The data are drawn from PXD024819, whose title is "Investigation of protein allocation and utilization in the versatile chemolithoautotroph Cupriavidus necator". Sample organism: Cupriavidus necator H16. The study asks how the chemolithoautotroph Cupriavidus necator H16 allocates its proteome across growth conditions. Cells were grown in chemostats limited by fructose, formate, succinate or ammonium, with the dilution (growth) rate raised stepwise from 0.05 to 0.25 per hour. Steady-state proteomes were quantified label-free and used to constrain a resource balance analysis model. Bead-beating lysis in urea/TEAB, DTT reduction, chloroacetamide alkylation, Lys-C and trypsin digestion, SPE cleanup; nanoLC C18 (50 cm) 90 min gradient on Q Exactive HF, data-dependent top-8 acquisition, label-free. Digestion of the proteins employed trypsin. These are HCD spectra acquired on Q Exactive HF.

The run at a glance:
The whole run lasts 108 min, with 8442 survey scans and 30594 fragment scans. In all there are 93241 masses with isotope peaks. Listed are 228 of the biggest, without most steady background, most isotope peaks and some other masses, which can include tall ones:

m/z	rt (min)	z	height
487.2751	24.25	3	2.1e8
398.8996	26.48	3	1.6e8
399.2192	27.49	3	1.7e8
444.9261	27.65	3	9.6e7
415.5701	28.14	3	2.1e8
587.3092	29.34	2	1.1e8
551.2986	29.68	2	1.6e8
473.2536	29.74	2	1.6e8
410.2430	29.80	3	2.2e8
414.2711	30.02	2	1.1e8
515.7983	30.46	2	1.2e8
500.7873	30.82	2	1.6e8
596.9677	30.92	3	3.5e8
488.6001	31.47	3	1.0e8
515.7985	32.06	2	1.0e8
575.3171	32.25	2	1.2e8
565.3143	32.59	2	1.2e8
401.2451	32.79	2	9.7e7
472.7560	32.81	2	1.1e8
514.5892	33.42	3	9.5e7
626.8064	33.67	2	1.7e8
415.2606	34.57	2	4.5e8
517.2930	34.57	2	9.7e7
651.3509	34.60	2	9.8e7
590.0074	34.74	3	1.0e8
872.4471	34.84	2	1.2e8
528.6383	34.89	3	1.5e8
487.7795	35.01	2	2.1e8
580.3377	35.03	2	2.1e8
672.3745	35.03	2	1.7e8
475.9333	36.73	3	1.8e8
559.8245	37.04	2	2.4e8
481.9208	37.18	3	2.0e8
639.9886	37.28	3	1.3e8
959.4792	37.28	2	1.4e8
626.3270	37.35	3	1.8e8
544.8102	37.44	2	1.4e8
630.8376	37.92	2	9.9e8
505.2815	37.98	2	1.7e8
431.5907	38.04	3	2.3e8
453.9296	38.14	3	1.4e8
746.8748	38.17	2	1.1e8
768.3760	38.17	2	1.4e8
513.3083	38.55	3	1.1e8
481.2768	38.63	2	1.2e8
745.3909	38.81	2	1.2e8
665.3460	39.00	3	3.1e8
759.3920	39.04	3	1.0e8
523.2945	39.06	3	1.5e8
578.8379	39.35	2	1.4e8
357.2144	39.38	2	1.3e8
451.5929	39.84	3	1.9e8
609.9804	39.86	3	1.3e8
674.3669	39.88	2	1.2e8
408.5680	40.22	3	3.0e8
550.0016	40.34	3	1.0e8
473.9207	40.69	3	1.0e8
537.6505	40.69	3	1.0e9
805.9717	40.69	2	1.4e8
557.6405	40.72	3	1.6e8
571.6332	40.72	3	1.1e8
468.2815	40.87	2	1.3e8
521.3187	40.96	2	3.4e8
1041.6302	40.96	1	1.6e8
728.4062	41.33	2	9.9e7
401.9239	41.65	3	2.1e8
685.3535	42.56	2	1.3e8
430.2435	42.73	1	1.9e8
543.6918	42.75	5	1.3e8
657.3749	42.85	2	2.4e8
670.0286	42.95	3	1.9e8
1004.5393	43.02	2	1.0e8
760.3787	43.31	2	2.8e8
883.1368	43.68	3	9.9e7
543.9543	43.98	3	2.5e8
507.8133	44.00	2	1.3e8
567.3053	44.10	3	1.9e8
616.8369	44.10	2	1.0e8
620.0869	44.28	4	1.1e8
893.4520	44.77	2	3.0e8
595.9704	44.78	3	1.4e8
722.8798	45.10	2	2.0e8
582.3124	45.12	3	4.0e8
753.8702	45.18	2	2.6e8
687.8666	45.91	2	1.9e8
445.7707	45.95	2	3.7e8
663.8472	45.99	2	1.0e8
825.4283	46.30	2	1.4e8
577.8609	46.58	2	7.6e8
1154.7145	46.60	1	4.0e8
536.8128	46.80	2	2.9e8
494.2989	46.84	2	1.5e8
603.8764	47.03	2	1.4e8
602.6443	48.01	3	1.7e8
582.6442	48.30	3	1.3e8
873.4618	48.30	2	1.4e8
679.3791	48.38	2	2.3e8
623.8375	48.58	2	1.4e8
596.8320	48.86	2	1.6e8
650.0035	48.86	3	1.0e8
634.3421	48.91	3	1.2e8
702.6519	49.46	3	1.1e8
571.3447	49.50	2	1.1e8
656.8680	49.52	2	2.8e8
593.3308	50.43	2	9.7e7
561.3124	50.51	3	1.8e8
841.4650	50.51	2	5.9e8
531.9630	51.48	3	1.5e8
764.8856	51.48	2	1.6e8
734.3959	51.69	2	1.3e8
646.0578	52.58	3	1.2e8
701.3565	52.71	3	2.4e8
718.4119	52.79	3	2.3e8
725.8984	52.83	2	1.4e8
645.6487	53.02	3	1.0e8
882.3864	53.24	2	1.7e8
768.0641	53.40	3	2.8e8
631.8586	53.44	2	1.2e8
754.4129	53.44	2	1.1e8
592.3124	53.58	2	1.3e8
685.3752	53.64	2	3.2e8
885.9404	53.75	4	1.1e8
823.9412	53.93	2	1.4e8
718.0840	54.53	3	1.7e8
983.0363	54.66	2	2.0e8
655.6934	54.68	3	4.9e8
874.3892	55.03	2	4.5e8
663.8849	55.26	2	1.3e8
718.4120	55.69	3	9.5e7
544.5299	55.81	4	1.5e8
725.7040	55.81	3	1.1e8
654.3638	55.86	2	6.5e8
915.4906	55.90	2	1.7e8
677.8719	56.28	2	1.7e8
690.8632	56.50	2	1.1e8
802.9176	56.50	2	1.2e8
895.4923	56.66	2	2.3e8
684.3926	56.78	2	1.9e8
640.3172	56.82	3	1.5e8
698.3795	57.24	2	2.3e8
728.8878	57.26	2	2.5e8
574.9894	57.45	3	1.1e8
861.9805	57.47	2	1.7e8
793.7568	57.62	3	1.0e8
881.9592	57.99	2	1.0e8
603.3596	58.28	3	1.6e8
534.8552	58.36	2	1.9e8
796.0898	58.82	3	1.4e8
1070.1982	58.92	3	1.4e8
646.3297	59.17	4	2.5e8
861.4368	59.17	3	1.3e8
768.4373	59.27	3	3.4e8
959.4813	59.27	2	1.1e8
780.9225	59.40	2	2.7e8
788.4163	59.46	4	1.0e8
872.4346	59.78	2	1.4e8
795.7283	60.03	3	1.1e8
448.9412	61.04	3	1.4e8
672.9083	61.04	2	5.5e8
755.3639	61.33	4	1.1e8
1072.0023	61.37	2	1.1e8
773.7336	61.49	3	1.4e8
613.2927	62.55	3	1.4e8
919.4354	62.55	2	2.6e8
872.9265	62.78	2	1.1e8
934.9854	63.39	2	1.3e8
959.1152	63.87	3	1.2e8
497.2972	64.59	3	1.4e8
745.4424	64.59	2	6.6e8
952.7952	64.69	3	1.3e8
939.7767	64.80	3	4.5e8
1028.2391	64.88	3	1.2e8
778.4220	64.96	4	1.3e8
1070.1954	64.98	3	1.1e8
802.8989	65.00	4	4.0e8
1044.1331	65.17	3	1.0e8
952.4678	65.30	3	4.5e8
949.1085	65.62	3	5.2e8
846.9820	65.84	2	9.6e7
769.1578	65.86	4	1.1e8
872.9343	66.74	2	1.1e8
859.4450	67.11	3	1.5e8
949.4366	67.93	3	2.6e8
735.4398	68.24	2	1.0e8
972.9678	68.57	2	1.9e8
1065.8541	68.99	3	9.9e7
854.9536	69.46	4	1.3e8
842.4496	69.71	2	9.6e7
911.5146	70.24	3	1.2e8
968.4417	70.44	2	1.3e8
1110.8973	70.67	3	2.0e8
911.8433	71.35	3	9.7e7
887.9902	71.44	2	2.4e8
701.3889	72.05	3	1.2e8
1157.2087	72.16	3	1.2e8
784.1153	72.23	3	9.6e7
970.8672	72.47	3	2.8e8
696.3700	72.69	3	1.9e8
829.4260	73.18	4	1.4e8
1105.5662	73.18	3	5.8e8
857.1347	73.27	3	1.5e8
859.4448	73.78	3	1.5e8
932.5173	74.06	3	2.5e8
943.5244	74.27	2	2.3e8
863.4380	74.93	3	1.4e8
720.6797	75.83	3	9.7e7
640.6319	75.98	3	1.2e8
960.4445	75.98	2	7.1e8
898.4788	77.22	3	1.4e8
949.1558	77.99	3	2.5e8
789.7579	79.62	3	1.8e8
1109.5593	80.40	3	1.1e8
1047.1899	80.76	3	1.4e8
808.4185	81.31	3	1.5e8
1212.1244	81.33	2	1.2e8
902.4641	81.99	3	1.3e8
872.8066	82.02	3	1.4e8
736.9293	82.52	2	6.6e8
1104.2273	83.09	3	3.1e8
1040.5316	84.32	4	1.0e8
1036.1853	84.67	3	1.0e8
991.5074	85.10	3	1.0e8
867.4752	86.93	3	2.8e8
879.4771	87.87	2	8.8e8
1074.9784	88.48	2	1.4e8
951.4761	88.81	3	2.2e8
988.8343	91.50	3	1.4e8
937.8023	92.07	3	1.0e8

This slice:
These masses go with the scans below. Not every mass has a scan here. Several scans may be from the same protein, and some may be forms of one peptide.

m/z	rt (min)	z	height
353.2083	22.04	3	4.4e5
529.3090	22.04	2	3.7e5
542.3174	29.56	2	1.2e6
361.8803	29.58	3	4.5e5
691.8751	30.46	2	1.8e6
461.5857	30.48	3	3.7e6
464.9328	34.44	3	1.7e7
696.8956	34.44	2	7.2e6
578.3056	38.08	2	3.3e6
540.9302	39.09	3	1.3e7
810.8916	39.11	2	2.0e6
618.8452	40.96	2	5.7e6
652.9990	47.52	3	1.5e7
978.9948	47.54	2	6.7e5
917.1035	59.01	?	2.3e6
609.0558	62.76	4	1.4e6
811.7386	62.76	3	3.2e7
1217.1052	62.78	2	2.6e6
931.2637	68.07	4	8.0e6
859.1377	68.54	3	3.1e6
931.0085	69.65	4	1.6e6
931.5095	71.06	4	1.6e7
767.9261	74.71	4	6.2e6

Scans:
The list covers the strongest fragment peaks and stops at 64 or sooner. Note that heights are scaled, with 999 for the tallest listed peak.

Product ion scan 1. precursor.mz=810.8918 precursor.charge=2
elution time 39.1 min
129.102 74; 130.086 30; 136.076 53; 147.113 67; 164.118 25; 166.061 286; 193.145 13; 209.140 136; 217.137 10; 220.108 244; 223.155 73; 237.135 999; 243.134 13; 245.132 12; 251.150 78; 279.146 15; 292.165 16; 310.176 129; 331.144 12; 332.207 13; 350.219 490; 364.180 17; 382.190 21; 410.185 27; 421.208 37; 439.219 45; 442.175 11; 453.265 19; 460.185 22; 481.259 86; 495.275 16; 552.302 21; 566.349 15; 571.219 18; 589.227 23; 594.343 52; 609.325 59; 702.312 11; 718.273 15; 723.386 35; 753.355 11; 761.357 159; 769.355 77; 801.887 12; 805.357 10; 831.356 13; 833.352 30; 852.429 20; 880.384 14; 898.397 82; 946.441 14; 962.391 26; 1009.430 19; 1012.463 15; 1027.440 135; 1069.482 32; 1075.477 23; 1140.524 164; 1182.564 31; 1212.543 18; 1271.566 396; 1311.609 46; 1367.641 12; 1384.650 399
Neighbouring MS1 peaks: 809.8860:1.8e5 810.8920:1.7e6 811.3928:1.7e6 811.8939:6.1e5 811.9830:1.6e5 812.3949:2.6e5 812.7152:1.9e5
Candidate peptides:
* VHIMLEEC(cam)GLEYK (0.99)
From: Glutathione S-transferase (H16_A1090, Q0KCP0)
Explained peaks: y1-H2O (129.102) | y1-NH3 (130.086) | imm. Y (136.076) | y1 (147.113) | a2 (209.140) | internal IM-CO (217.137) | internal HI-CO (223.155) | b2 (237.135) | internal LE (243.134) | internal IM (245.132) | internal HI (251.150) | y2-H2O (292.165) | y2 (310.176) | internal C(cam)GL (331.144) | b3-H2O (332.207) | b3 (350.219) | internal HIM (382.190) | y3-H2O (421.208) | y3 (439.219) | a4 (453.265) | internal EC(cam)GL (460.185) | b4 (481.259) | internal HIML (495.275) | y4 (552.302) | a5 (566.349) | b5 (594.343) | y5 (609.325) | b6 (723.386) | y12(2+) (761.357) | y6 (769.355) | parent-H2O(2+) (801.887) | b7 (852.429) | y7-H2O (880.384) | y7 (898.397) | y8-H2O (1009.430) | b8 (1012.463) | y8 (1027.440) | b9 (1069.482) | y9 (1140.524) | b10 (1182.564) | y10 (1271.566) | b11 (1311.609) | y11 (1384.650)

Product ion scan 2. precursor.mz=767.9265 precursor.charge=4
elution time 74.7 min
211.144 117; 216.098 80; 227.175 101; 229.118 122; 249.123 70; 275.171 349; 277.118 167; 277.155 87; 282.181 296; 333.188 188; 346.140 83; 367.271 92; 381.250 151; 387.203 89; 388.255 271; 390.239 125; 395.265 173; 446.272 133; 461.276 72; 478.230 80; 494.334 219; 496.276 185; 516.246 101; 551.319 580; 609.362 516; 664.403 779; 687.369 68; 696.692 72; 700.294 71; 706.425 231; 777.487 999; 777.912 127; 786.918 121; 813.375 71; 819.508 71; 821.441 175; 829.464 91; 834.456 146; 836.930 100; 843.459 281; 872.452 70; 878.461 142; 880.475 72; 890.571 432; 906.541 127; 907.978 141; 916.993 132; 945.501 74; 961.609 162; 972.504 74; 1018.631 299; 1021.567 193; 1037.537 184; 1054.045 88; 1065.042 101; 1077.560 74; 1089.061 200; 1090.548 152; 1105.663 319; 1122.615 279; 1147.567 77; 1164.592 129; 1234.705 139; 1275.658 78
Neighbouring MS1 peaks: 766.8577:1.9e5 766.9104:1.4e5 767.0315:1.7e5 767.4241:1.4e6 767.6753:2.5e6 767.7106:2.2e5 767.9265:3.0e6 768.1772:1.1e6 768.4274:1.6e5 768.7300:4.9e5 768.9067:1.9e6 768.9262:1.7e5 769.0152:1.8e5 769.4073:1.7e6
Candidate peptides:
* IPAIVDPDGPDGKPISLFESGAILLYLAGK via the M+2 peak (0.95)
From: Glutathione S-transferase (H16_A1090, Q0KCP0)
Explained peaks: b2 (211.144) | internal SGA (216.098) | internal IL (227.175) | internal FE-CO (249.123) | y3 (275.171) | internal FE (277.118) | internal LY (277.155) | b3 (282.181) | a4 (367.271) | internal PAIV (381.250) | y4 (388.255) | internal LLY (390.239) | b4 (395.265) | internal ISLF (461.276) | b5 (494.334) | internal PAIVD (496.276) | y5 (551.319) | b6 (609.362) | y6 (664.403) | internal PISLFE (687.369) | y7 (777.487) | b16-H2O(2+) (777.912) | b16(2+) (786.918) | b8 (821.441) | b17-H2O(2+) (834.456) | b17(2+) (843.459) | b9 (878.461) | y8 (890.571) | b18(2+) (916.993) | y9 (961.609) | b19-H2O(2+) (972.504) | y10 (1018.631) | b22(2+) (1089.061) | b11 (1090.548) | y11 (1105.663) | b12 (1147.567) | y12 (1234.705) | b13 (1275.658)

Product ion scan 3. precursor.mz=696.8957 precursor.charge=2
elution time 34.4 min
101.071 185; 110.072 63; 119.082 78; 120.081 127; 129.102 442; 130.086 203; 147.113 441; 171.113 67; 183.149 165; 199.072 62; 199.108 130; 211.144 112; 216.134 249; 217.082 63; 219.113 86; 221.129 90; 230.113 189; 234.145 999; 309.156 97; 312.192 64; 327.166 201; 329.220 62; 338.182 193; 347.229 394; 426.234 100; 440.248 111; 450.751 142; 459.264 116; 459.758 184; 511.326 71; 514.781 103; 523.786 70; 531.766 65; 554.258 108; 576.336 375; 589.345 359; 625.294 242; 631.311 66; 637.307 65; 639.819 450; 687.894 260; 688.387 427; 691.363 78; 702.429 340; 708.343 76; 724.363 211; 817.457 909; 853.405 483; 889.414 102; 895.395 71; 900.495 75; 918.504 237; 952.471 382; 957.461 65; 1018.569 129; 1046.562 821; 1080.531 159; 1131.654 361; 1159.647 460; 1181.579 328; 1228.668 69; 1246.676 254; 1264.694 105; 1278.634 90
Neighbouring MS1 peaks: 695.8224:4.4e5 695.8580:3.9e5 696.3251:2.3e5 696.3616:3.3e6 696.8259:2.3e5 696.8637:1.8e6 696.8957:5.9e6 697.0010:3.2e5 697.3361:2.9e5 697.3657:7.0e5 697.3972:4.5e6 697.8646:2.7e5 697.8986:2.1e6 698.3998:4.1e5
Candidate peptides:
* RLYGVIDTQLSK (0.99)
From: Glutathione S-transferase (H16_A1090, Q0KCP0)
Explained peaks: imm. Q (101.071) | y1-H2O (129.102) | y1-NH3 (130.086) | y1 (147.113) | internal DT-H2O (199.072) | y2-H2O (216.134) | internal DT (217.082) | internal TQ (230.113) | y2 (234.145) | y3-H2O (329.220) | y3 (347.229) | b8-H2O(2+) (450.751) | b8(2+) (459.758) | b9-H2O(2+) (514.781) | b9(2+) (523.786) | y5 (576.336) | b5 (589.345) | parent-H2O(2+) (687.894) | parent-NH3(2+) (688.387) | y6 (691.363) | b6 (702.429) | b7 (817.457) | b8-H2O (900.495) | b8 (918.504) | a9 (1018.569) | b9 (1046.562) | a10 (1131.654) | b10 (1159.647) | b11-H2O (1228.668) | b11 (1246.676)

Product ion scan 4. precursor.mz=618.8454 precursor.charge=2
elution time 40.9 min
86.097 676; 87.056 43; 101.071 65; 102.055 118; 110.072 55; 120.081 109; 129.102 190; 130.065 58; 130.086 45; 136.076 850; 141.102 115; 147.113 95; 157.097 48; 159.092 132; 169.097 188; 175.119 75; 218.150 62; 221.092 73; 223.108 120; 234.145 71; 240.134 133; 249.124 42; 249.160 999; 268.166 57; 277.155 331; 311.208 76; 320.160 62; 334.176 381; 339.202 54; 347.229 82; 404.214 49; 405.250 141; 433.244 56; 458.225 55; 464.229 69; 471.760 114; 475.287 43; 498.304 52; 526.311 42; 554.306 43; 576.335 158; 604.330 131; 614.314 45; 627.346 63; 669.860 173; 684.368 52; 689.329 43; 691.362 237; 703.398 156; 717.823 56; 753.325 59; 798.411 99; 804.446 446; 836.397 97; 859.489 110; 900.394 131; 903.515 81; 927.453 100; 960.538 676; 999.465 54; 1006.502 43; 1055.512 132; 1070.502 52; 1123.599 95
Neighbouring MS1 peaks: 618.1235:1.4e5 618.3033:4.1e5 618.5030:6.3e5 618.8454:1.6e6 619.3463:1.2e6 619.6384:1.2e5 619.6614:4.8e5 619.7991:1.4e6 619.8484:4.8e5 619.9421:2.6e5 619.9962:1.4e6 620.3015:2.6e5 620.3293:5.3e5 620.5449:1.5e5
Compared with scan 3, the neutral mass is about 156.10 Da lighter. Shared peaks include that scan's y1, y2, y3, y5 and y6. Moved by the same mass: scan 3's b5 to 433.244 (b4 here).
Candidate peptides:
* LYGVIDTQLSK (0.99)
From: Glutathione S-transferase (H16_A1090, Q0KCP0)
Explained peaks: imm. L/I (86.097) | imm. Q (101.071) | y1-H2O (129.102) | y1-NH3 (130.086) | imm. Y (136.076) | y1 (147.113) | internal GV (157.097) | internal YG (221.092) | y2 (234.145) | a2 (249.160) | b2 (277.155) | internal YGV (320.160) | b3 (334.176) | y3 (347.229) | a4 (405.250) | b4 (433.244) | internal IDTQ (458.225) | y4 (475.287) | y5 (576.335) | y6 (691.362) | y7 (804.446) | y8 (903.515) | y9 (960.538) | y10 (1123.599)

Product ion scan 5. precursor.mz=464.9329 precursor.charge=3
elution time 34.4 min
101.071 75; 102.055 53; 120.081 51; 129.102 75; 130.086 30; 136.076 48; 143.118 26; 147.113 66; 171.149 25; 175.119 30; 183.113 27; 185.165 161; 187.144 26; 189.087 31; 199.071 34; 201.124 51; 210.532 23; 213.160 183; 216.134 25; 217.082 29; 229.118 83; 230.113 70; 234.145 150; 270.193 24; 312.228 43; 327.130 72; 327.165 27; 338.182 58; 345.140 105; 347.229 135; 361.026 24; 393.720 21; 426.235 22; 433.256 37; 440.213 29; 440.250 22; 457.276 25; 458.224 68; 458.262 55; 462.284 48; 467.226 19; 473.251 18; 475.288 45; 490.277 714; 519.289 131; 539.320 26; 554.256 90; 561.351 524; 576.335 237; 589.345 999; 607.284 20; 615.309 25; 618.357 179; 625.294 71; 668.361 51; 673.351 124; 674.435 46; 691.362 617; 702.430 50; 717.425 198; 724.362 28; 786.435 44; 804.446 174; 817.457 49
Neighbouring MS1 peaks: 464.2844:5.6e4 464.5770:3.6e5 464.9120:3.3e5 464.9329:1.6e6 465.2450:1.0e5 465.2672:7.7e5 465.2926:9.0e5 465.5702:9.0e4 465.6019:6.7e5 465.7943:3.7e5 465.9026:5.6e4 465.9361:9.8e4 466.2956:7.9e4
The same neutral mass as scan 3, in a different charge state and at about the same time. Recurring here: scan 3's b5, b6, b7, y1, y2, y3, y5 and y6.
Candidate peptides:
* RLYGVIDTQLSK (0.99)
From: Glutathione S-transferase (H16_A1090, Q0KCP0)
Explained peaks: imm. Q (101.071) | y1-H2O (129.102) | y1-NH3 (130.086) | imm. Y (136.076) | y1 (147.113) | internal LS-H2O (183.113) | internal VI-CO (185.165) | internal DT-CO (189.087) | internal DT-H2O (199.071) | internal LS (201.124) | internal VI (213.160) | y2-H2O (216.134) | internal DT (217.082) | internal ID (229.118) | internal TQ (230.113) | y2 (234.145) | b2 (270.193) | internal DTQ-H2O (327.130) | internal DTQ (345.140) | y3 (347.229) | y7-H2O(2+) (393.720) | b3 (433.256) | y4-H2O (457.276) | internal IDTQ (458.224) | y4-NH3 (458.262) | a4 (462.284) | b4-NH3 (473.251) | y4 (475.288) | b4 (490.277) | a5 (561.351) | y5 (576.335) | b5 (589.345) | y6-H2O (673.351) | a6 (674.435) | y6 (691.362) | b6 (702.430) | y7-H2O (786.435) | y7 (804.446) | b7 (817.457)

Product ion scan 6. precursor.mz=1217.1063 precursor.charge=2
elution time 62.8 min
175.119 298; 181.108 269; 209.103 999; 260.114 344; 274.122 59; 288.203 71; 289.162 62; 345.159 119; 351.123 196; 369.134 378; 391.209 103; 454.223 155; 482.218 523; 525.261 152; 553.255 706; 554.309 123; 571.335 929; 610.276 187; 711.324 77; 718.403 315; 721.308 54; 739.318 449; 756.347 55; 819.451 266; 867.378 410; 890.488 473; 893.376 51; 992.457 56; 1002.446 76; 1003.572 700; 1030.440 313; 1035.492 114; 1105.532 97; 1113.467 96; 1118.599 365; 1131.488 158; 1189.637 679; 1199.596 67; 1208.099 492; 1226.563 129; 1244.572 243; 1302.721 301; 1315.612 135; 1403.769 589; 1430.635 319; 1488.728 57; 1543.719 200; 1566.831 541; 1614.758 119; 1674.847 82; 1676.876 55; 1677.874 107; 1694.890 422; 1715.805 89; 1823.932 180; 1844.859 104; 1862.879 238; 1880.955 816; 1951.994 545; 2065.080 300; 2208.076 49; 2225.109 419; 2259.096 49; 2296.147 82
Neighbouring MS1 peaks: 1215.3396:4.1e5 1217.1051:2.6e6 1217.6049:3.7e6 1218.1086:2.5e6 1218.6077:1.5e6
Candidate peptides:
* HAC(cam)LAGEQYTIADIATFPWLR (0.99)
From: Glutathione S-transferase (H16_A1090, Q0KCP0)
Explained peaks: y1 (175.119) | a2 (181.108) | b2 (209.103) | internal C(cam)L (274.122) | y2 (288.203) | internal AC(cam)L (345.159) | b3-H2O (351.123) | b3 (369.134) | a4 (454.223) | b4 (482.218) | a5 (525.261) | b5 (553.255) | y4-NH3 (554.309) | y4 (571.335) | b6 (610.276) | a7 (711.324) | y5 (718.403) | b7-H2O (721.308) | b7 (739.318) | y6 (819.451) | b8 (867.378) | y7 (890.488) | a9 (1002.446) | y8 (1003.572) | b9 (1030.440) | y9 (1118.599) | b10 (1131.488) | y10 (1189.637) | parent-H2O(2+) (1208.099) | b11-H2O (1226.563) | b11 (1244.572) | y11 (1302.721) | b12 (1315.612) | y12 (1403.769) | b13 (1430.635) | b14 (1543.719) | y13 (1566.831) | b15 (1614.758) | y14-H2O (1676.876) | y14-NH3 (1677.874) | y14 (1694.890) | b16 (1715.805) | y15 (1823.932) | b17-H2O (1844.859) | b17 (1862.879) | y16 (1880.955) | y17 (1951.994) | y18 (2065.080) | y19-NH3 (2208.076) | y19 (2225.109) | b20 (2259.096) | y20 (2296.147)

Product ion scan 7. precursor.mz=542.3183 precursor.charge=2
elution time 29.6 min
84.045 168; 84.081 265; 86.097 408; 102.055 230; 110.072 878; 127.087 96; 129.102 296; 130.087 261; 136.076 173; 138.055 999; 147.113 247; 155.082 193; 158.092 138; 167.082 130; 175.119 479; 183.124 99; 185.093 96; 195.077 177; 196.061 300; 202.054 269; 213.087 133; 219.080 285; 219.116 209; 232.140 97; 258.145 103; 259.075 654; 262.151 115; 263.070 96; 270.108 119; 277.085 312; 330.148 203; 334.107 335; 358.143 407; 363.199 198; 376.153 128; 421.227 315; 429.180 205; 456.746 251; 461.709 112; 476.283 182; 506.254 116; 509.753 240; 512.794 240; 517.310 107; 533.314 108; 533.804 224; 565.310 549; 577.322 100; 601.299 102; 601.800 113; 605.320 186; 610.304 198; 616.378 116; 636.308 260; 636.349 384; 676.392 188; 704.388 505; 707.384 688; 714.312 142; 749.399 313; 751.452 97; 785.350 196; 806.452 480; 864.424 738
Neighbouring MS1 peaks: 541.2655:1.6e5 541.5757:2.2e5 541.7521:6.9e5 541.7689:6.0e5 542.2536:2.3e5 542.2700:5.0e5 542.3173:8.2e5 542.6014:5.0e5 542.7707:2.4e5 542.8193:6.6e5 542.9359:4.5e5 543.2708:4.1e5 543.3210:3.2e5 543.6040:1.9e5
Candidate peptides:
* (+26)-RGVEVLASAR (0.35)
From: Glutathione S-transferase (H16_A1090, Q0KCP0), if the peptide is right
Explained peaks: imm. E-H2O (84.045) | imm. L/I (86.097) | imm. E (102.055) | y1-NH3 (158.092) | y1 (175.119) | b1 (183.124) | y5 (517.310) | parent-H2O(2+) (533.314) | parent-NH3(2+) (533.804) | y6 (616.378) | b7 (751.452)

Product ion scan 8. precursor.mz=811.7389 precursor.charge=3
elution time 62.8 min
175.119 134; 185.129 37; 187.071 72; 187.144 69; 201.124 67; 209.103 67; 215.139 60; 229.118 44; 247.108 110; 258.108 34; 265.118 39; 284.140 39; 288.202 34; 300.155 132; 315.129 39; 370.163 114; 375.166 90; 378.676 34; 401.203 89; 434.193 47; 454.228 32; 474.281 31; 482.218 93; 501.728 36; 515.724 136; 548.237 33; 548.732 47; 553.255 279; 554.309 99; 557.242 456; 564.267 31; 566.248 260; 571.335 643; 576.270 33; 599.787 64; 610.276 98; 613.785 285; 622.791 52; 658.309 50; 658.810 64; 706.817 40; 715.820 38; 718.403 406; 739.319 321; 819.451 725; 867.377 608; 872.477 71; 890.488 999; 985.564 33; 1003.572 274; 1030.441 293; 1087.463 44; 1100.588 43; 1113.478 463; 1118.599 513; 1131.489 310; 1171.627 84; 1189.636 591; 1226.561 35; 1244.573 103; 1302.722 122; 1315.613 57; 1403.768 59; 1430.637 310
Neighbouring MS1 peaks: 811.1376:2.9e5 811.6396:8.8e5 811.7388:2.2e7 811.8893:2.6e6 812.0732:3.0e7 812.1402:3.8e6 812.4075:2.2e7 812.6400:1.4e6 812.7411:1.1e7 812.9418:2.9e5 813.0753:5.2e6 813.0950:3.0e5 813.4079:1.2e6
The same neutral mass as scan 6, at another charge and at about the same time. Recurring here: scan 6's y5, y6, y7, y8, y9, y10, y11 and y12.
Candidate peptides:
* HAC(cam)LAGEQYTIADIATFPWLR (0.99)
From: Glutathione S-transferase (H16_A1090, Q0KCP0)
Explained peaks: y1 (175.119) | internal LA (185.129) | internal GE (187.071) | internal TI-CO (187.144) | internal DI-CO (201.124) | b2 (209.103) | internal TI (215.139) | internal DI (229.118) | internal YT-H2O (247.108) | internal EQ (258.108) | internal YT (265.118) | internal PW (284.140) | y2 (288.202) | internal IAD (300.155) | internal GEQ (315.129) | b7(2+) (370.163) | internal TIAD (401.203) | b8(2+) (434.193) | y3 (474.281) | b4 (482.218) | b9(2+) (515.724) | b5 (553.255) | y4-NH3 (554.309) | b10-H2O(2+) (557.242) | b10(2+) (566.248) | y4 (571.335) | b6 (610.276) | b11-H2O(2+) (613.785) | b11(2+) (622.791) | b12(2+) (658.309) | b12(2+) M+1 (658.810) | b13-H2O(2+) (706.817) | b13(2+) (715.820) | y5 (718.403) | b7 (739.319) | y6 (819.451) | b8 (867.377) | y7-H2O (872.477) | y7 (890.488) | y8-H2O (985.564) | y8 (1003.572) | b9 (1030.441) | y9-H2O (1100.588) | b10-H2O (1113.478) | y9 (1118.599) | b10 (1131.489) | y10-H2O (1171.627) | y10 (1189.636) | b11-H2O (1226.561) | b11 (1244.573) | y11 (1302.722) | b12 (1315.613) | y12 (1403.768) | b13 (1430.637)

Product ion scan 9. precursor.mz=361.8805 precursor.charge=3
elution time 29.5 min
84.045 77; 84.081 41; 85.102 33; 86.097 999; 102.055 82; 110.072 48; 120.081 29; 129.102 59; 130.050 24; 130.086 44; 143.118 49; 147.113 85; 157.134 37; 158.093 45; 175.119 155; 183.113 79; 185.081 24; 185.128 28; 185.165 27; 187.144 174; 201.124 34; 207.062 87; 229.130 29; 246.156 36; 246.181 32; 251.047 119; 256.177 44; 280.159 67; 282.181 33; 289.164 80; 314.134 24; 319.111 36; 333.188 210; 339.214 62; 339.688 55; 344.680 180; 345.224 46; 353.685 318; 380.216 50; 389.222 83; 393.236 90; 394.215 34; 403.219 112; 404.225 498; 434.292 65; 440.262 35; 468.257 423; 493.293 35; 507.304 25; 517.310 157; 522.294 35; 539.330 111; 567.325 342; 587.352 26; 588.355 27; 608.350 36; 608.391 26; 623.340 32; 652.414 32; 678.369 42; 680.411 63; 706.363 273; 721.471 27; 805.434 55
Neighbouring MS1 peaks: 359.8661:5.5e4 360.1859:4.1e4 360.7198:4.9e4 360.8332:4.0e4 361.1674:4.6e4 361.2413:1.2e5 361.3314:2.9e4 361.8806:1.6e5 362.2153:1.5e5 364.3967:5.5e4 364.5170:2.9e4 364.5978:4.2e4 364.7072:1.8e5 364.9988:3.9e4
Candidate peptides:
* (+26)-RGVEVLASAR (0.75)
From: Glutathione S-transferase (H16_A1090, Q0KCP0), if the peptide is right
Explained peaks: imm. E-H2O (84.045) | imm. L/I (86.097) | imm. E (102.055) | internal LA-CO (157.134) | y1-NH3 (158.093) | y1 (175.119) | internal LA (185.128) | y2-NH3 (229.130) | y2 (246.156) | y3 (333.188) | b3 (339.214) | y4 (404.225) | a4 (440.262) | b4 (468.257) | y5 (517.310) | a5 (539.330) | b5 (567.325) | a6 (652.414) | b6 (680.411)

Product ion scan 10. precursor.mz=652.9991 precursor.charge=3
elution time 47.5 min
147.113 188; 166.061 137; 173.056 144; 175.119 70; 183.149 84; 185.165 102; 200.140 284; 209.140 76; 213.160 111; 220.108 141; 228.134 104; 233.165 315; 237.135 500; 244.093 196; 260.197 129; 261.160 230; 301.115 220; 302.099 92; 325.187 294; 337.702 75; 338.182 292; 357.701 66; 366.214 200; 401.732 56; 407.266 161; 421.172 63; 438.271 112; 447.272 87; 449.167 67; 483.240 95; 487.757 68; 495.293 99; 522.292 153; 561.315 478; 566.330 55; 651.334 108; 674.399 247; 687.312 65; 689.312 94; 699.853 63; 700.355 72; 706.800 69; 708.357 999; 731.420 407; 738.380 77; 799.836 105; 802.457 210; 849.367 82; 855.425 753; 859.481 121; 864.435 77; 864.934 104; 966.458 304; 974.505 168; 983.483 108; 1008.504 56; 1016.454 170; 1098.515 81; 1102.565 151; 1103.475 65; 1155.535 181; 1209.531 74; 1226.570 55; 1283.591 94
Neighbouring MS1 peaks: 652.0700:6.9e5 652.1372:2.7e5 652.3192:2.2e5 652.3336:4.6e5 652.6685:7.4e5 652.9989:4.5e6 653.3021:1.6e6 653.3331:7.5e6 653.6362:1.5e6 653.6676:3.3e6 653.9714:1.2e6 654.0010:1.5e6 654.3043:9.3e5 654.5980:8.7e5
Candidate peptides:
* VHPINIGAGDQFGEDFLK (0.99)
From: Glutathione S-transferase (H16_A1090, Q0KCP0)
Explained peaks: y1 (147.113) | internal GD (173.056) | internal IN-CO (200.140) | a2 (209.140) | internal IN (228.134) | internal FL-CO (233.165) | b2 (237.135) | internal DQ (244.093) | y2 (260.197) | internal FL (261.160) | internal GDQ (301.115) | internal GED (302.099) | internal PIN (325.187) | b6(2+) (337.702) | b7-NH3(2+) (357.701) | b7(2+) (366.214) | b8(2+) (401.732) | y3 (407.266) | internal PINI (438.271) | b4 (447.272) | internal FGED (449.167) | y8-H2O(2+) (483.240) | b10(2+) (487.757) | internal PINIG (495.293) | y4 (522.292) | b5 (561.315) | internal PINIGA (566.330) | y5 (651.334) | b6 (674.399) | y6 (708.357) | b7 (731.420) | b8 (802.457) | y7 (855.425) | b9 (859.481) | y8-NH3 (966.458) | b10 (974.505) | y8 (983.483) | y9 (1098.515) | b11 (1102.565) | y10 (1155.535) | y11 (1226.570) | y12 (1283.591)

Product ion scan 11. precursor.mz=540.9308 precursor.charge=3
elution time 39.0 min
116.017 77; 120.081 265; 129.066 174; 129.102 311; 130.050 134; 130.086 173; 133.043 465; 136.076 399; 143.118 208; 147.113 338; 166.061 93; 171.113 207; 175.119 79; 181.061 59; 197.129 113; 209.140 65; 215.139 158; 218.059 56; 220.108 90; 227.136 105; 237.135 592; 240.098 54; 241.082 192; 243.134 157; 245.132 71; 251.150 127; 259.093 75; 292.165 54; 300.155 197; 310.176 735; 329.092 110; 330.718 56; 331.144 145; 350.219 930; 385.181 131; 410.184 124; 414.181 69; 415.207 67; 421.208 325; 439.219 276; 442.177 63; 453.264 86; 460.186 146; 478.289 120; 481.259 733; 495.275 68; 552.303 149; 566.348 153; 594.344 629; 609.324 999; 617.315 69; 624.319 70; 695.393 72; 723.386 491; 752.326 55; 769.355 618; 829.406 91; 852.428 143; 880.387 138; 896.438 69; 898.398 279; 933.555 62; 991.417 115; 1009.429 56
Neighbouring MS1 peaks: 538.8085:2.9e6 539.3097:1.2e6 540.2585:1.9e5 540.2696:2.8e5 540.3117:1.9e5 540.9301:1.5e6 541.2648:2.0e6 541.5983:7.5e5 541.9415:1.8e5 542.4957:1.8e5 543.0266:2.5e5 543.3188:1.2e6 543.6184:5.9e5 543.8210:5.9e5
Same neutral mass as scan 1, at another charge and at about the same time. Shared peaks include that scan's b7, y1, y2, y3, y4, y5, y6 and y7.
Candidate peptides:
* VHIMLEEC(cam)GLEYK (0.99)
From: Glutathione S-transferase (H16_A1090, Q0KCP0)
Explained peaks: y1-H2O (129.102) | y1-NH3 (130.086) | imm. C(cam) (133.043) | imm. Y (136.076) | internal GL-CO (143.118) | y1 (147.113) | internal GL (171.113) | a2 (209.140) | internal LE-CO (215.139) | internal C(cam)G (218.059) | b2 (237.135) | internal EE-H2O (241.082) | internal LE (243.134) | internal IM (245.132) | internal HI (251.150) | internal EE (259.093) | y2-H2O (292.165) | internal GLE (300.155) | y2 (310.176) | internal C(cam)GL (331.144) | b3 (350.219) | y6(2+) (385.181) | y3-H2O (421.208) | y3 (439.219) | a4 (453.264) | internal EC(cam)GL (460.186) | b4 (481.259) | internal HIML (495.275) | y4 (552.303) | a5 (566.348) | b5 (594.344) | y5 (609.324) | a6 (695.393) | b6 (723.386) | y6-NH3 (752.326) | y6 (769.355) | b7 (852.428) | y7-H2O (880.387) | y7 (898.398) | y8-H2O (1009.429)

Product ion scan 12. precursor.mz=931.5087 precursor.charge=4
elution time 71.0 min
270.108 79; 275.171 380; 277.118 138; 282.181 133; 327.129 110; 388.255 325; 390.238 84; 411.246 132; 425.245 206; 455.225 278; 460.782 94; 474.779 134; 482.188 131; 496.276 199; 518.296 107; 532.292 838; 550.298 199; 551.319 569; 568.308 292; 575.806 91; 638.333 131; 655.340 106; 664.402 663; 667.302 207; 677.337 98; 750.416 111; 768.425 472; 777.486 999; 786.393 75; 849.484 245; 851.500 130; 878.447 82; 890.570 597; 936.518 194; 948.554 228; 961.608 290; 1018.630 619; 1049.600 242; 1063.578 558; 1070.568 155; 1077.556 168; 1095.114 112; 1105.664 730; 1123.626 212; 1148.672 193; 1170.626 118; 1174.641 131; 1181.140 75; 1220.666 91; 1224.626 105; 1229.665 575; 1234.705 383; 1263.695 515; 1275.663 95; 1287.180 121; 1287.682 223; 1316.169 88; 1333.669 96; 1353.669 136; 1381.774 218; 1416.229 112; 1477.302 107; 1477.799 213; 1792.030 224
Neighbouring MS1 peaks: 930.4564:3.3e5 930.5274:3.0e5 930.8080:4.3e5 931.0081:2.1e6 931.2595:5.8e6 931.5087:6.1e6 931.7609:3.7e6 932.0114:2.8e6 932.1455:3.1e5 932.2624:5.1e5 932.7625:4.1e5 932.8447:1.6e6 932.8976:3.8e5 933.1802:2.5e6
Candidate peptides:
* ISPNN(deam)KIPAIVDPDGPDGKPISLFESGAILLYLAGK via the M+2 peak (0.45)
* ISPN(deam)NKIPAIVDPDGPDGKPISLFESGAILLYLAGK via the M+2 peak (0.45)
From: Glutathione S-transferase (H16_A1090, Q0KCP0)
Explained peaks under the best match: internal PDG (270.108) | y3 (275.171) | internal FE (277.118) | internal IPA (282.181) | internal PNN(deam) (327.129) | y4 (388.255) | internal LLY (390.238) | internal PNN(deam)K (455.225) | internal PDGPD (482.188) | internal PAIVD (496.276) | y5 (551.319) | internal PNN(deam)KI (568.308) | b6 (655.340) | y6 (664.402) | b7-H2O (750.416) | b7 (768.425) | y7 (777.486) | y8 (890.570) | b9 (936.518) | y9 (961.608) | y10 (1018.630) | b10 (1049.600) | b21(2+) (1070.568) | y21(2+) (1095.114) | y11 (1105.664) | y22(2+) (1123.626) | b11 (1148.672) | b23(2+) (1170.626) | y23(2+) (1181.140) | y24-H2O(2+) (1220.666) | y24(2+) (1229.665) | y12 (1234.705) | b12 (1263.695) | y25(2+) (1287.180) | y25(2+) M+1 (1287.682) | y13 (1381.774) | b28(2+) (1416.229) | y29(2+) (1477.302) | y29(2+) M+1 (1477.799) | y17 (1792.030)

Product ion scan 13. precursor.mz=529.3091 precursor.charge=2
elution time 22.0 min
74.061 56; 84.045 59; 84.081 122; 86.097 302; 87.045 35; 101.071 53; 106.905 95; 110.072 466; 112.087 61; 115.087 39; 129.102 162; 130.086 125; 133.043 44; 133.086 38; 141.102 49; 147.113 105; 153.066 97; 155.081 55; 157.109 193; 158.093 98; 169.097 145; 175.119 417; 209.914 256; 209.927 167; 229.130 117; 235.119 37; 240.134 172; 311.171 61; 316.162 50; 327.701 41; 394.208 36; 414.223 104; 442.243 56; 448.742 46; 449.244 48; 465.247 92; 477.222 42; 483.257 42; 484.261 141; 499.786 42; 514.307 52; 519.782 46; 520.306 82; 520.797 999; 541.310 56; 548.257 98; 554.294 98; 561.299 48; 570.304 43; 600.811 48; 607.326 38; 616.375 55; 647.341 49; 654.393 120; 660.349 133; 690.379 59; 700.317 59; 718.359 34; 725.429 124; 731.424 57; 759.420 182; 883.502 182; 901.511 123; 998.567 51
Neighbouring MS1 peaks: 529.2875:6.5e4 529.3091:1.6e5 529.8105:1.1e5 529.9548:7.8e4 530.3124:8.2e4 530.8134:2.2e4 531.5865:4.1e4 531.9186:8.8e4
Candidate peptides:
* RGVEVLASAR (0.99)
From: Glutathione S-transferase (H16_A1090, Q0KCP0)
Explained peaks: imm. E-H2O (84.045) | imm. L/I (86.097) | imm. R-NH3 (112.087) | y1-H2O (157.109) | y1-NH3 (158.093) | y1 (175.119) | y2-NH3 (229.130) | y3-NH3 (316.162) | b6(2+) (327.701) | b4 (442.243) | parent-H2O(2+) (520.306) | parent-NH3(2+) (520.797) | b5 (541.310) | y6 (616.375) | b6 (654.393) | b7 (725.429) | b9 (883.502) | y9 (901.511)

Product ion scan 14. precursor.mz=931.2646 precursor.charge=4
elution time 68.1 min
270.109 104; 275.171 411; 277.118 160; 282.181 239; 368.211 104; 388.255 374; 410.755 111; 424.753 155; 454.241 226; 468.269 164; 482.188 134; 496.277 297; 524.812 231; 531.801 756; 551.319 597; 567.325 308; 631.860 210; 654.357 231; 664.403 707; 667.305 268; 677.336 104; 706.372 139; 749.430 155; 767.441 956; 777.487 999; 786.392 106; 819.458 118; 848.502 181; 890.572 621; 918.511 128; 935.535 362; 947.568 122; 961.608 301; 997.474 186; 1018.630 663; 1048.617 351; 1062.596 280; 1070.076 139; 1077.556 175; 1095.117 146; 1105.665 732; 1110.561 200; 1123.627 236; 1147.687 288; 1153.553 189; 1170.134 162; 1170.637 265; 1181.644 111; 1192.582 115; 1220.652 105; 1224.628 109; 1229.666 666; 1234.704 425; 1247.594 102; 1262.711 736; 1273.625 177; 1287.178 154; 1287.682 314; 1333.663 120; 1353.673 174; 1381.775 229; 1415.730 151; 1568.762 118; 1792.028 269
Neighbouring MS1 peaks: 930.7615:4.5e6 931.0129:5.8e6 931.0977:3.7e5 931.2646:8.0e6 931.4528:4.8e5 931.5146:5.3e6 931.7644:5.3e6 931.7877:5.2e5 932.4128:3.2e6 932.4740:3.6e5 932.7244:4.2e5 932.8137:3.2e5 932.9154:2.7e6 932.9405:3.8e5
Candidate peptides:
* ISPNNKIPAIVDPDGPDGKPISLFESGAILLYLAGK via the M+2 peak (0.99)
From: Glutathione S-transferase (H16_A1090, Q0KCP0)
Explained peaks: internal PDG (270.109) | y3 (275.171) | internal FE (277.118) | internal IPA (282.181) | y4 (388.255) | internal PNNK (454.241) | b9(2+) (468.269) | internal PDGPD (482.188) | internal PAIVD (496.277) | b10(2+) (524.812) | y5 (551.319) | internal PNNKI (567.325) | b12(2+) (631.860) | b6 (654.357) | y6 (664.403) | b7 (767.441) | y7 (777.487) | y8 (890.572) | b9-NH3 (918.511) | b9 (935.535) | y9 (961.608) | y10 (1018.630) | b10 (1048.617) | b21(2+) (1070.076) | y21(2+) (1095.117) | y11 (1105.665) | y22(2+) (1123.627) | b11 (1147.687) | b23(2+) (1170.134) | b23(2+) M+1 (1170.637) | y24-H2O(2+) (1220.652) | y24(2+) (1229.666) | y12 (1234.704) | b12 (1262.711) | y25(2+) (1287.178) | y25(2+) M+1 (1287.682) | y13 (1381.775) | b28(2+) (1415.730) | y17 (1792.028)

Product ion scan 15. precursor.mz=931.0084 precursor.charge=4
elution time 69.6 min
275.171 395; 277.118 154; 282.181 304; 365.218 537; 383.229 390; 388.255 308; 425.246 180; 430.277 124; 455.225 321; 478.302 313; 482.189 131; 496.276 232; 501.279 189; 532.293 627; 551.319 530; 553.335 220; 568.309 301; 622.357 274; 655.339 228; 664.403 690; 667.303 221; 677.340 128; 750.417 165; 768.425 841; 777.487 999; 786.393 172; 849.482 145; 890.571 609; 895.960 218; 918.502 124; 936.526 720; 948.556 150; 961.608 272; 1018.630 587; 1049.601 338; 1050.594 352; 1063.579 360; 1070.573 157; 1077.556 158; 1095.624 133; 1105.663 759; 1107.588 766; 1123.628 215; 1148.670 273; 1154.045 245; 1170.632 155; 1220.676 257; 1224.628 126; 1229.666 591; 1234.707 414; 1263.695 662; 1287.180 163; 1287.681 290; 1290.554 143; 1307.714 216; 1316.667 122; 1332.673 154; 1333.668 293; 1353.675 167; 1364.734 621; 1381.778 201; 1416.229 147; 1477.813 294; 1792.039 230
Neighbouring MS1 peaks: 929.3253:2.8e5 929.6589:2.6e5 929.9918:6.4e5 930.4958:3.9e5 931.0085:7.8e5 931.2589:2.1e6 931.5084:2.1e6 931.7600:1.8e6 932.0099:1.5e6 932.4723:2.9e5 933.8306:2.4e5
Candidate peptides:
* ISPN(deam)NKIPAIVDPDGPDGKPISLFESGAILLYLAGK (0.50)
* ISPNN(deam)KIPAIVDPDGPDGKPISLFESGAILLYLAGK (0.45)
Positional isomers that this scan does not fully resolve.
From: Glutathione S-transferase (H16_A1090, Q0KCP0)
Explained peaks under the best match: y3 (275.171) | internal FE (277.118) | internal IPA (282.181) | y4 (388.255) | internal PN(deam)NK (455.225) | internal PDGPD (482.189) | internal PAIVD (496.276) | y5 (551.319) | y11(2+) (553.335) | internal PN(deam)NKI (568.309) | b6 (655.339) | y6 (664.403) | b7-H2O (750.417) | b7 (768.425) | y7 (777.487) | y8 (890.571) | b9-H2O (918.502) | y9 (961.608) | y10 (1018.630) | b10 (1049.601) | b21(2+) (1070.573) | y11 (1105.663) | y22(2+) (1123.628) | b11 (1148.670) | b23(2+) (1170.632) | y24(2+) (1229.666) | y12 (1234.707) | b12 (1263.695) | y25(2+) (1287.180) | y25(2+) M+1 (1287.681) | y13 (1381.778) | b28(2+) (1416.229) | y17 (1792.039)

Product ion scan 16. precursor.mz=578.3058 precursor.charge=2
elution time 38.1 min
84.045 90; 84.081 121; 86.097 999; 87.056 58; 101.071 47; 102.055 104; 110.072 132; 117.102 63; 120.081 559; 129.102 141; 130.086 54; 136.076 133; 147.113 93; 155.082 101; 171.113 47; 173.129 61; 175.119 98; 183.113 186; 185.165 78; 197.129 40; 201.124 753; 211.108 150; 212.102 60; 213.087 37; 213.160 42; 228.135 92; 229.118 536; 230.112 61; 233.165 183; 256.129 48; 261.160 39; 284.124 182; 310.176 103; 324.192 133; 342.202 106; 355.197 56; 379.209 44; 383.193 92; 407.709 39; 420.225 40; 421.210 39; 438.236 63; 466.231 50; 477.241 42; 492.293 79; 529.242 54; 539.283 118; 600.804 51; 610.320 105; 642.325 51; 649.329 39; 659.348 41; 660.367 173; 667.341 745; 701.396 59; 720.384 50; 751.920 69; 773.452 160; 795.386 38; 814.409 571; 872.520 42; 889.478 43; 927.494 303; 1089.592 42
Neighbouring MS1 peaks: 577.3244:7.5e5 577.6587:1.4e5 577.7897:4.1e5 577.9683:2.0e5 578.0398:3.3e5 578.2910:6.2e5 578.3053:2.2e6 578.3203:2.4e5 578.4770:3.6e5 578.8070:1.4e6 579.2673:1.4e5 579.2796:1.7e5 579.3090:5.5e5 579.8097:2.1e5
Candidate peptides:
* EVLFGATQYK (0.99)
From: Glutathione S-transferase (H16_A1090, Q0KCP0)
Explained peaks: imm. E-H2O (84.045) | imm. K-NH3 (84.081) | imm. L/I (86.097) | imm. Q (101.071) | a1 (102.055) | imm. F (120.081) | y1-H2O (129.102) | y1-NH3 (130.086) | imm. Y (136.076) | y1 (147.113) | internal VL-CO (185.165) | a2 (201.124) | b2-H2O (211.108) | internal TQ-H2O (212.102) | internal VL (213.160) | b2 (229.118) | internal TQ (230.112) | internal LF-CO (233.165) | internal LF (261.160) | y2 (310.176) | b3-H2O (324.192) | b3 (342.202) | y7(2+) (407.709) | y3-H2O (420.225) | y3-NH3 (421.210) | y3 (438.236) | y4 (539.283) | y5 (610.320) | y6-H2O (649.329) | y6 (667.341) | y7 (814.409) | y8 (927.494)

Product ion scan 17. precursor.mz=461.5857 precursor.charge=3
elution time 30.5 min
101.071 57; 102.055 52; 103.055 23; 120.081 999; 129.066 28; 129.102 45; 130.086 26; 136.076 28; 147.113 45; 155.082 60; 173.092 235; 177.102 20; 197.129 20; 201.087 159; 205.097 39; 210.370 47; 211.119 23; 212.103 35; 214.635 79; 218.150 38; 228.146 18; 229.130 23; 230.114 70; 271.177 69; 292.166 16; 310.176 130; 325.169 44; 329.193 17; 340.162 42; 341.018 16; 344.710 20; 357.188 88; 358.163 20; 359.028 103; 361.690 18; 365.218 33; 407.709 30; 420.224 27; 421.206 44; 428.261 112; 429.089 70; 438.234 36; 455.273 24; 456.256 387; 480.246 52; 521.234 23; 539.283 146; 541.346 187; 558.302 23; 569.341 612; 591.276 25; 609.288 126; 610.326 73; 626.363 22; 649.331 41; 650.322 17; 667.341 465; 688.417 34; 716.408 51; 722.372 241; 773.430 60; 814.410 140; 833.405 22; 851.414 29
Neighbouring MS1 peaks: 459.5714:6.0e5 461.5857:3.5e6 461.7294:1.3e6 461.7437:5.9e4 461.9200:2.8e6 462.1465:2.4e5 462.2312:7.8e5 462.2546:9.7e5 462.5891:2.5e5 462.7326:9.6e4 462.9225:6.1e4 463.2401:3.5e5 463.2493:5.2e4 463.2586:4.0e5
Compared with scan 16, this peptide measures about 227.14 Da heavier. Recurring here: scan 16's y1, y2, y3, y4, y5, y6, y7 and y7(2+). Moved by the same mass: scan 16's b2 to 456.256 (b4 here), b3 to 569.341 (b5 here).
Candidate peptides:
* AREVLFGATQYK (0.99)
From: Glutathione S-transferase (H16_A1090, Q0KCP0)
Explained peaks: imm. Q (101.071) | imm. E (102.055) | imm. F (120.081) | internal GA (129.066) | y1-H2O (129.102) | y1-NH3 (130.086) | imm. Y (136.076) | y1 (147.113) | internal AT-H2O (155.082) | internal AT (173.092) | internal FG-CO (177.102) | internal FG (205.097) | b2-NH3 (211.119) | internal TQ-H2O (212.103) | b2 (228.146) | internal TQ (230.114) | y2-H2O (292.166) | y2 (310.176) | y6-H2O(2+) (325.169) | a3 (329.193) | b3-NH3 (340.162) | b3 (357.188) | y7(2+) (407.709) | y3-H2O (420.224) | y3-NH3 (421.206) | a4 (428.261) | y3 (438.234) | b4 (456.256) | y4 (539.283) | a5 (541.346) | b5 (569.341) | y5 (610.326) | y6-H2O (649.331) | y6 (667.341) | a6 (688.417) | b6 (716.408) | b7 (773.430) | y7 (814.410)

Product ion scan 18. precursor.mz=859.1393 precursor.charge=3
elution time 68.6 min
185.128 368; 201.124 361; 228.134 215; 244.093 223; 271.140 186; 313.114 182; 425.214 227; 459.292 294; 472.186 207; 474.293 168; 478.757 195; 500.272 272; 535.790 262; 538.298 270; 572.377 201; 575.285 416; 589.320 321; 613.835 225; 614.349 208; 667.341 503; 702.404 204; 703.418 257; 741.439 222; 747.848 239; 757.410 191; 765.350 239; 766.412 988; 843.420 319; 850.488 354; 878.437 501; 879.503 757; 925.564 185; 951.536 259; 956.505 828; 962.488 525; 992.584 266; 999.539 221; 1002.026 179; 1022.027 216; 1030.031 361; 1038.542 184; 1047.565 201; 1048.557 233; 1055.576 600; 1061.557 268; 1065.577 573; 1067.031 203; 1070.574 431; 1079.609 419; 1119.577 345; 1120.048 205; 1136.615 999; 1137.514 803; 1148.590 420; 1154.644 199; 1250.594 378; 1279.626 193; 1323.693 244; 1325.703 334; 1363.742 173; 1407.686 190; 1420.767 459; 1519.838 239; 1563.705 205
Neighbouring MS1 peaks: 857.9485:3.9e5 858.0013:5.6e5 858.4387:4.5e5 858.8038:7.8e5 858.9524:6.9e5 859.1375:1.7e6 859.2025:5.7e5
Candidate peptides: unassigned
A peptide near this m/z would explain some peaks: SLADKVDNLVVGGGIANTFMLAAGLK, 3+, precursor 858.80. Ions: b2 (201.124) | y5 (459.292) | y6 (572.377) | b6 (614.349) | y7 (703.418) | b8 (843.420) | y8 (850.488) | y9 (951.536) | b9 (956.505) | b10 (1055.576) | y10 (1065.577) | y11 (1136.615) | b11 (1154.644) | b14 (1325.703) | y14 (1363.742) | y15 (1420.767) | y16 (1519.838)

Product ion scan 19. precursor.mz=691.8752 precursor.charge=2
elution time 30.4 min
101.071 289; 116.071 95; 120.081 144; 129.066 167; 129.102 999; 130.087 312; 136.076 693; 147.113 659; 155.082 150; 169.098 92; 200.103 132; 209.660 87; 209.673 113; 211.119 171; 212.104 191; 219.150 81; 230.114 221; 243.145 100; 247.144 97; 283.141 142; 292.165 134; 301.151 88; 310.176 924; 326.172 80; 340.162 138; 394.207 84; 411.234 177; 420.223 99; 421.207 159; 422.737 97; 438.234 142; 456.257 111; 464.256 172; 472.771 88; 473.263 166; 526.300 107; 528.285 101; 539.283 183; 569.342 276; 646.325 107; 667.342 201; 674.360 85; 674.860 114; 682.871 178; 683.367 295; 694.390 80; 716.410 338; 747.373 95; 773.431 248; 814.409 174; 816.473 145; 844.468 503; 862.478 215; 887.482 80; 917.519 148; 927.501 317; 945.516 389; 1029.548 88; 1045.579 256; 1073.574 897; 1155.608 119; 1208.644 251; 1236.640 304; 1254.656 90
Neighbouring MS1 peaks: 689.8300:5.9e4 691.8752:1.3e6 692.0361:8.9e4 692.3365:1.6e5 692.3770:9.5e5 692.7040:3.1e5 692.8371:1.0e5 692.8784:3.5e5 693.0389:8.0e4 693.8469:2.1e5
The same neutral mass as scan 17, at another charge and at about the same time. Shared peaks include scan 17's b6, b7, y1, y2, y3, y4, y6 and y7.
Candidate peptides:
* AREVLFGATQYK (0.99)
From: Glutathione S-transferase (H16_A1090, Q0KCP0)
Explained peaks: imm. Q (101.071) | imm. F (120.081) | internal GA (129.066) | y1-H2O (129.102) | y1-NH3 (130.087) | imm. Y (136.076) | y1 (147.113) | b2-NH3 (211.119) | internal TQ-H2O (212.104) | internal TQ (230.114) | internal ATQ-H2O (283.141) | y2-H2O (292.165) | internal ATQ (301.151) | y2 (310.176) | b3-NH3 (340.162) | y3-H2O (420.223) | y3-NH3 (421.207) | b8(2+) (422.737) | y3 (438.234) | b4 (456.257) | b9(2+) (473.263) | b10-H2O(2+) (528.285) | y4 (539.283) | b5 (569.342) | y6 (667.342) | parent-H2O(2+) (682.871) | parent-NH3(2+) (683.367) | b6 (716.410) | b7 (773.431) | y7 (814.409) | a8 (816.473) | b8 (844.468) | a9 (917.519) | y8 (927.501) | b9 (945.516) | a10 (1045.579) | b10 (1073.574) | y10 (1155.608) | a11 (1208.644) | b11 (1236.640)

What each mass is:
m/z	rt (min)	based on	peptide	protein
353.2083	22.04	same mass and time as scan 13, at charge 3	RGVEVLASAR	Glutathione S-transferase (Q0KCP0)
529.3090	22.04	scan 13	RGVEVLASAR	Glutathione S-transferase (Q0KCP0)
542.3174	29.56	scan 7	(+26)-RGVEVLASAR (only a guess)	Glutathione S-transferase (Q0KCP0), if the peptide is right
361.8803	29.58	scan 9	(+26)-RGVEVLASAR (uncertain)	Glutathione S-transferase (Q0KCP0), if the peptide is right
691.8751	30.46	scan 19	AREVLFGATQYK	Glutathione S-transferase (Q0KCP0)
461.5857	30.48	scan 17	AREVLFGATQYK	Glutathione S-transferase (Q0KCP0)
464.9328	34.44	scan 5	RLYGVIDTQLSK	Glutathione S-transferase (Q0KCP0)
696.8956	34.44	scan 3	RLYGVIDTQLSK	Glutathione S-transferase (Q0KCP0)
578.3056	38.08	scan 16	EVLFGATQYK	Glutathione S-transferase (Q0KCP0)
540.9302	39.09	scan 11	VHIMLEEC(cam)GLEYK	Glutathione S-transferase (Q0KCP0)
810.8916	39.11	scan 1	VHIMLEEC(cam)GLEYK	Glutathione S-transferase (Q0KCP0)
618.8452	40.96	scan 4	LYGVIDTQLSK	Glutathione S-transferase (Q0KCP0)
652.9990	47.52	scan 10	VHPINIGAGDQFGEDFLK	Glutathione S-transferase (Q0KCP0)
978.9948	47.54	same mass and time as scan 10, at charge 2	VHPINIGAGDQFGEDFLK	Glutathione S-transferase (Q0KCP0)
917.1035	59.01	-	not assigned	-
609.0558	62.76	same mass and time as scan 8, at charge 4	HAC(cam)LAGEQYTIADIATFPWLR	Glutathione S-transferase (Q0KCP0)
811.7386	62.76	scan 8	HAC(cam)LAGEQYTIADIATFPWLR	Glutathione S-transferase (Q0KCP0)
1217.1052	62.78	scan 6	HAC(cam)LAGEQYTIADIATFPWLR	Glutathione S-transferase (Q0KCP0)
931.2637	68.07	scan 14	ISPNNKIPAIVDPDGPDGKPISLFESGAILLYLAGK via the M+2 peak	Glutathione S-transferase (Q0KCP0)
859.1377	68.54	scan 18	not assigned	-
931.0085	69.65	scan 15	ISPN(deam)NKIPAIVDPDGPDGKPISLFESGAILLYLAGK (site uncertain)	Glutathione S-transferase (Q0KCP0)
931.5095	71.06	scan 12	ISPNN(deam)KIPAIVDPDGPDGKPISLFESGAILLYLAGK via the M+2 peak (uncertain)	Glutathione S-transferase (Q0KCP0)
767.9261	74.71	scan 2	IPAIVDPDGPDGKPISLFESGAILLYLAGK via the M+2 peak	Glutathione S-transferase (Q0KCP0)

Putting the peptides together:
- Scans 1, 2, 3, 4, 5, 6, 8, 10, 11, 12, 13, 14, 15, 16, 17 and 19: 10 peptides of Glutathione S-transferase (H16_A1090, Q0KCP0). These scans cover residues 15-81, 138-170, 200-209 and 217-228 of its 230 residues. Scans 7 and 9 may belong here too.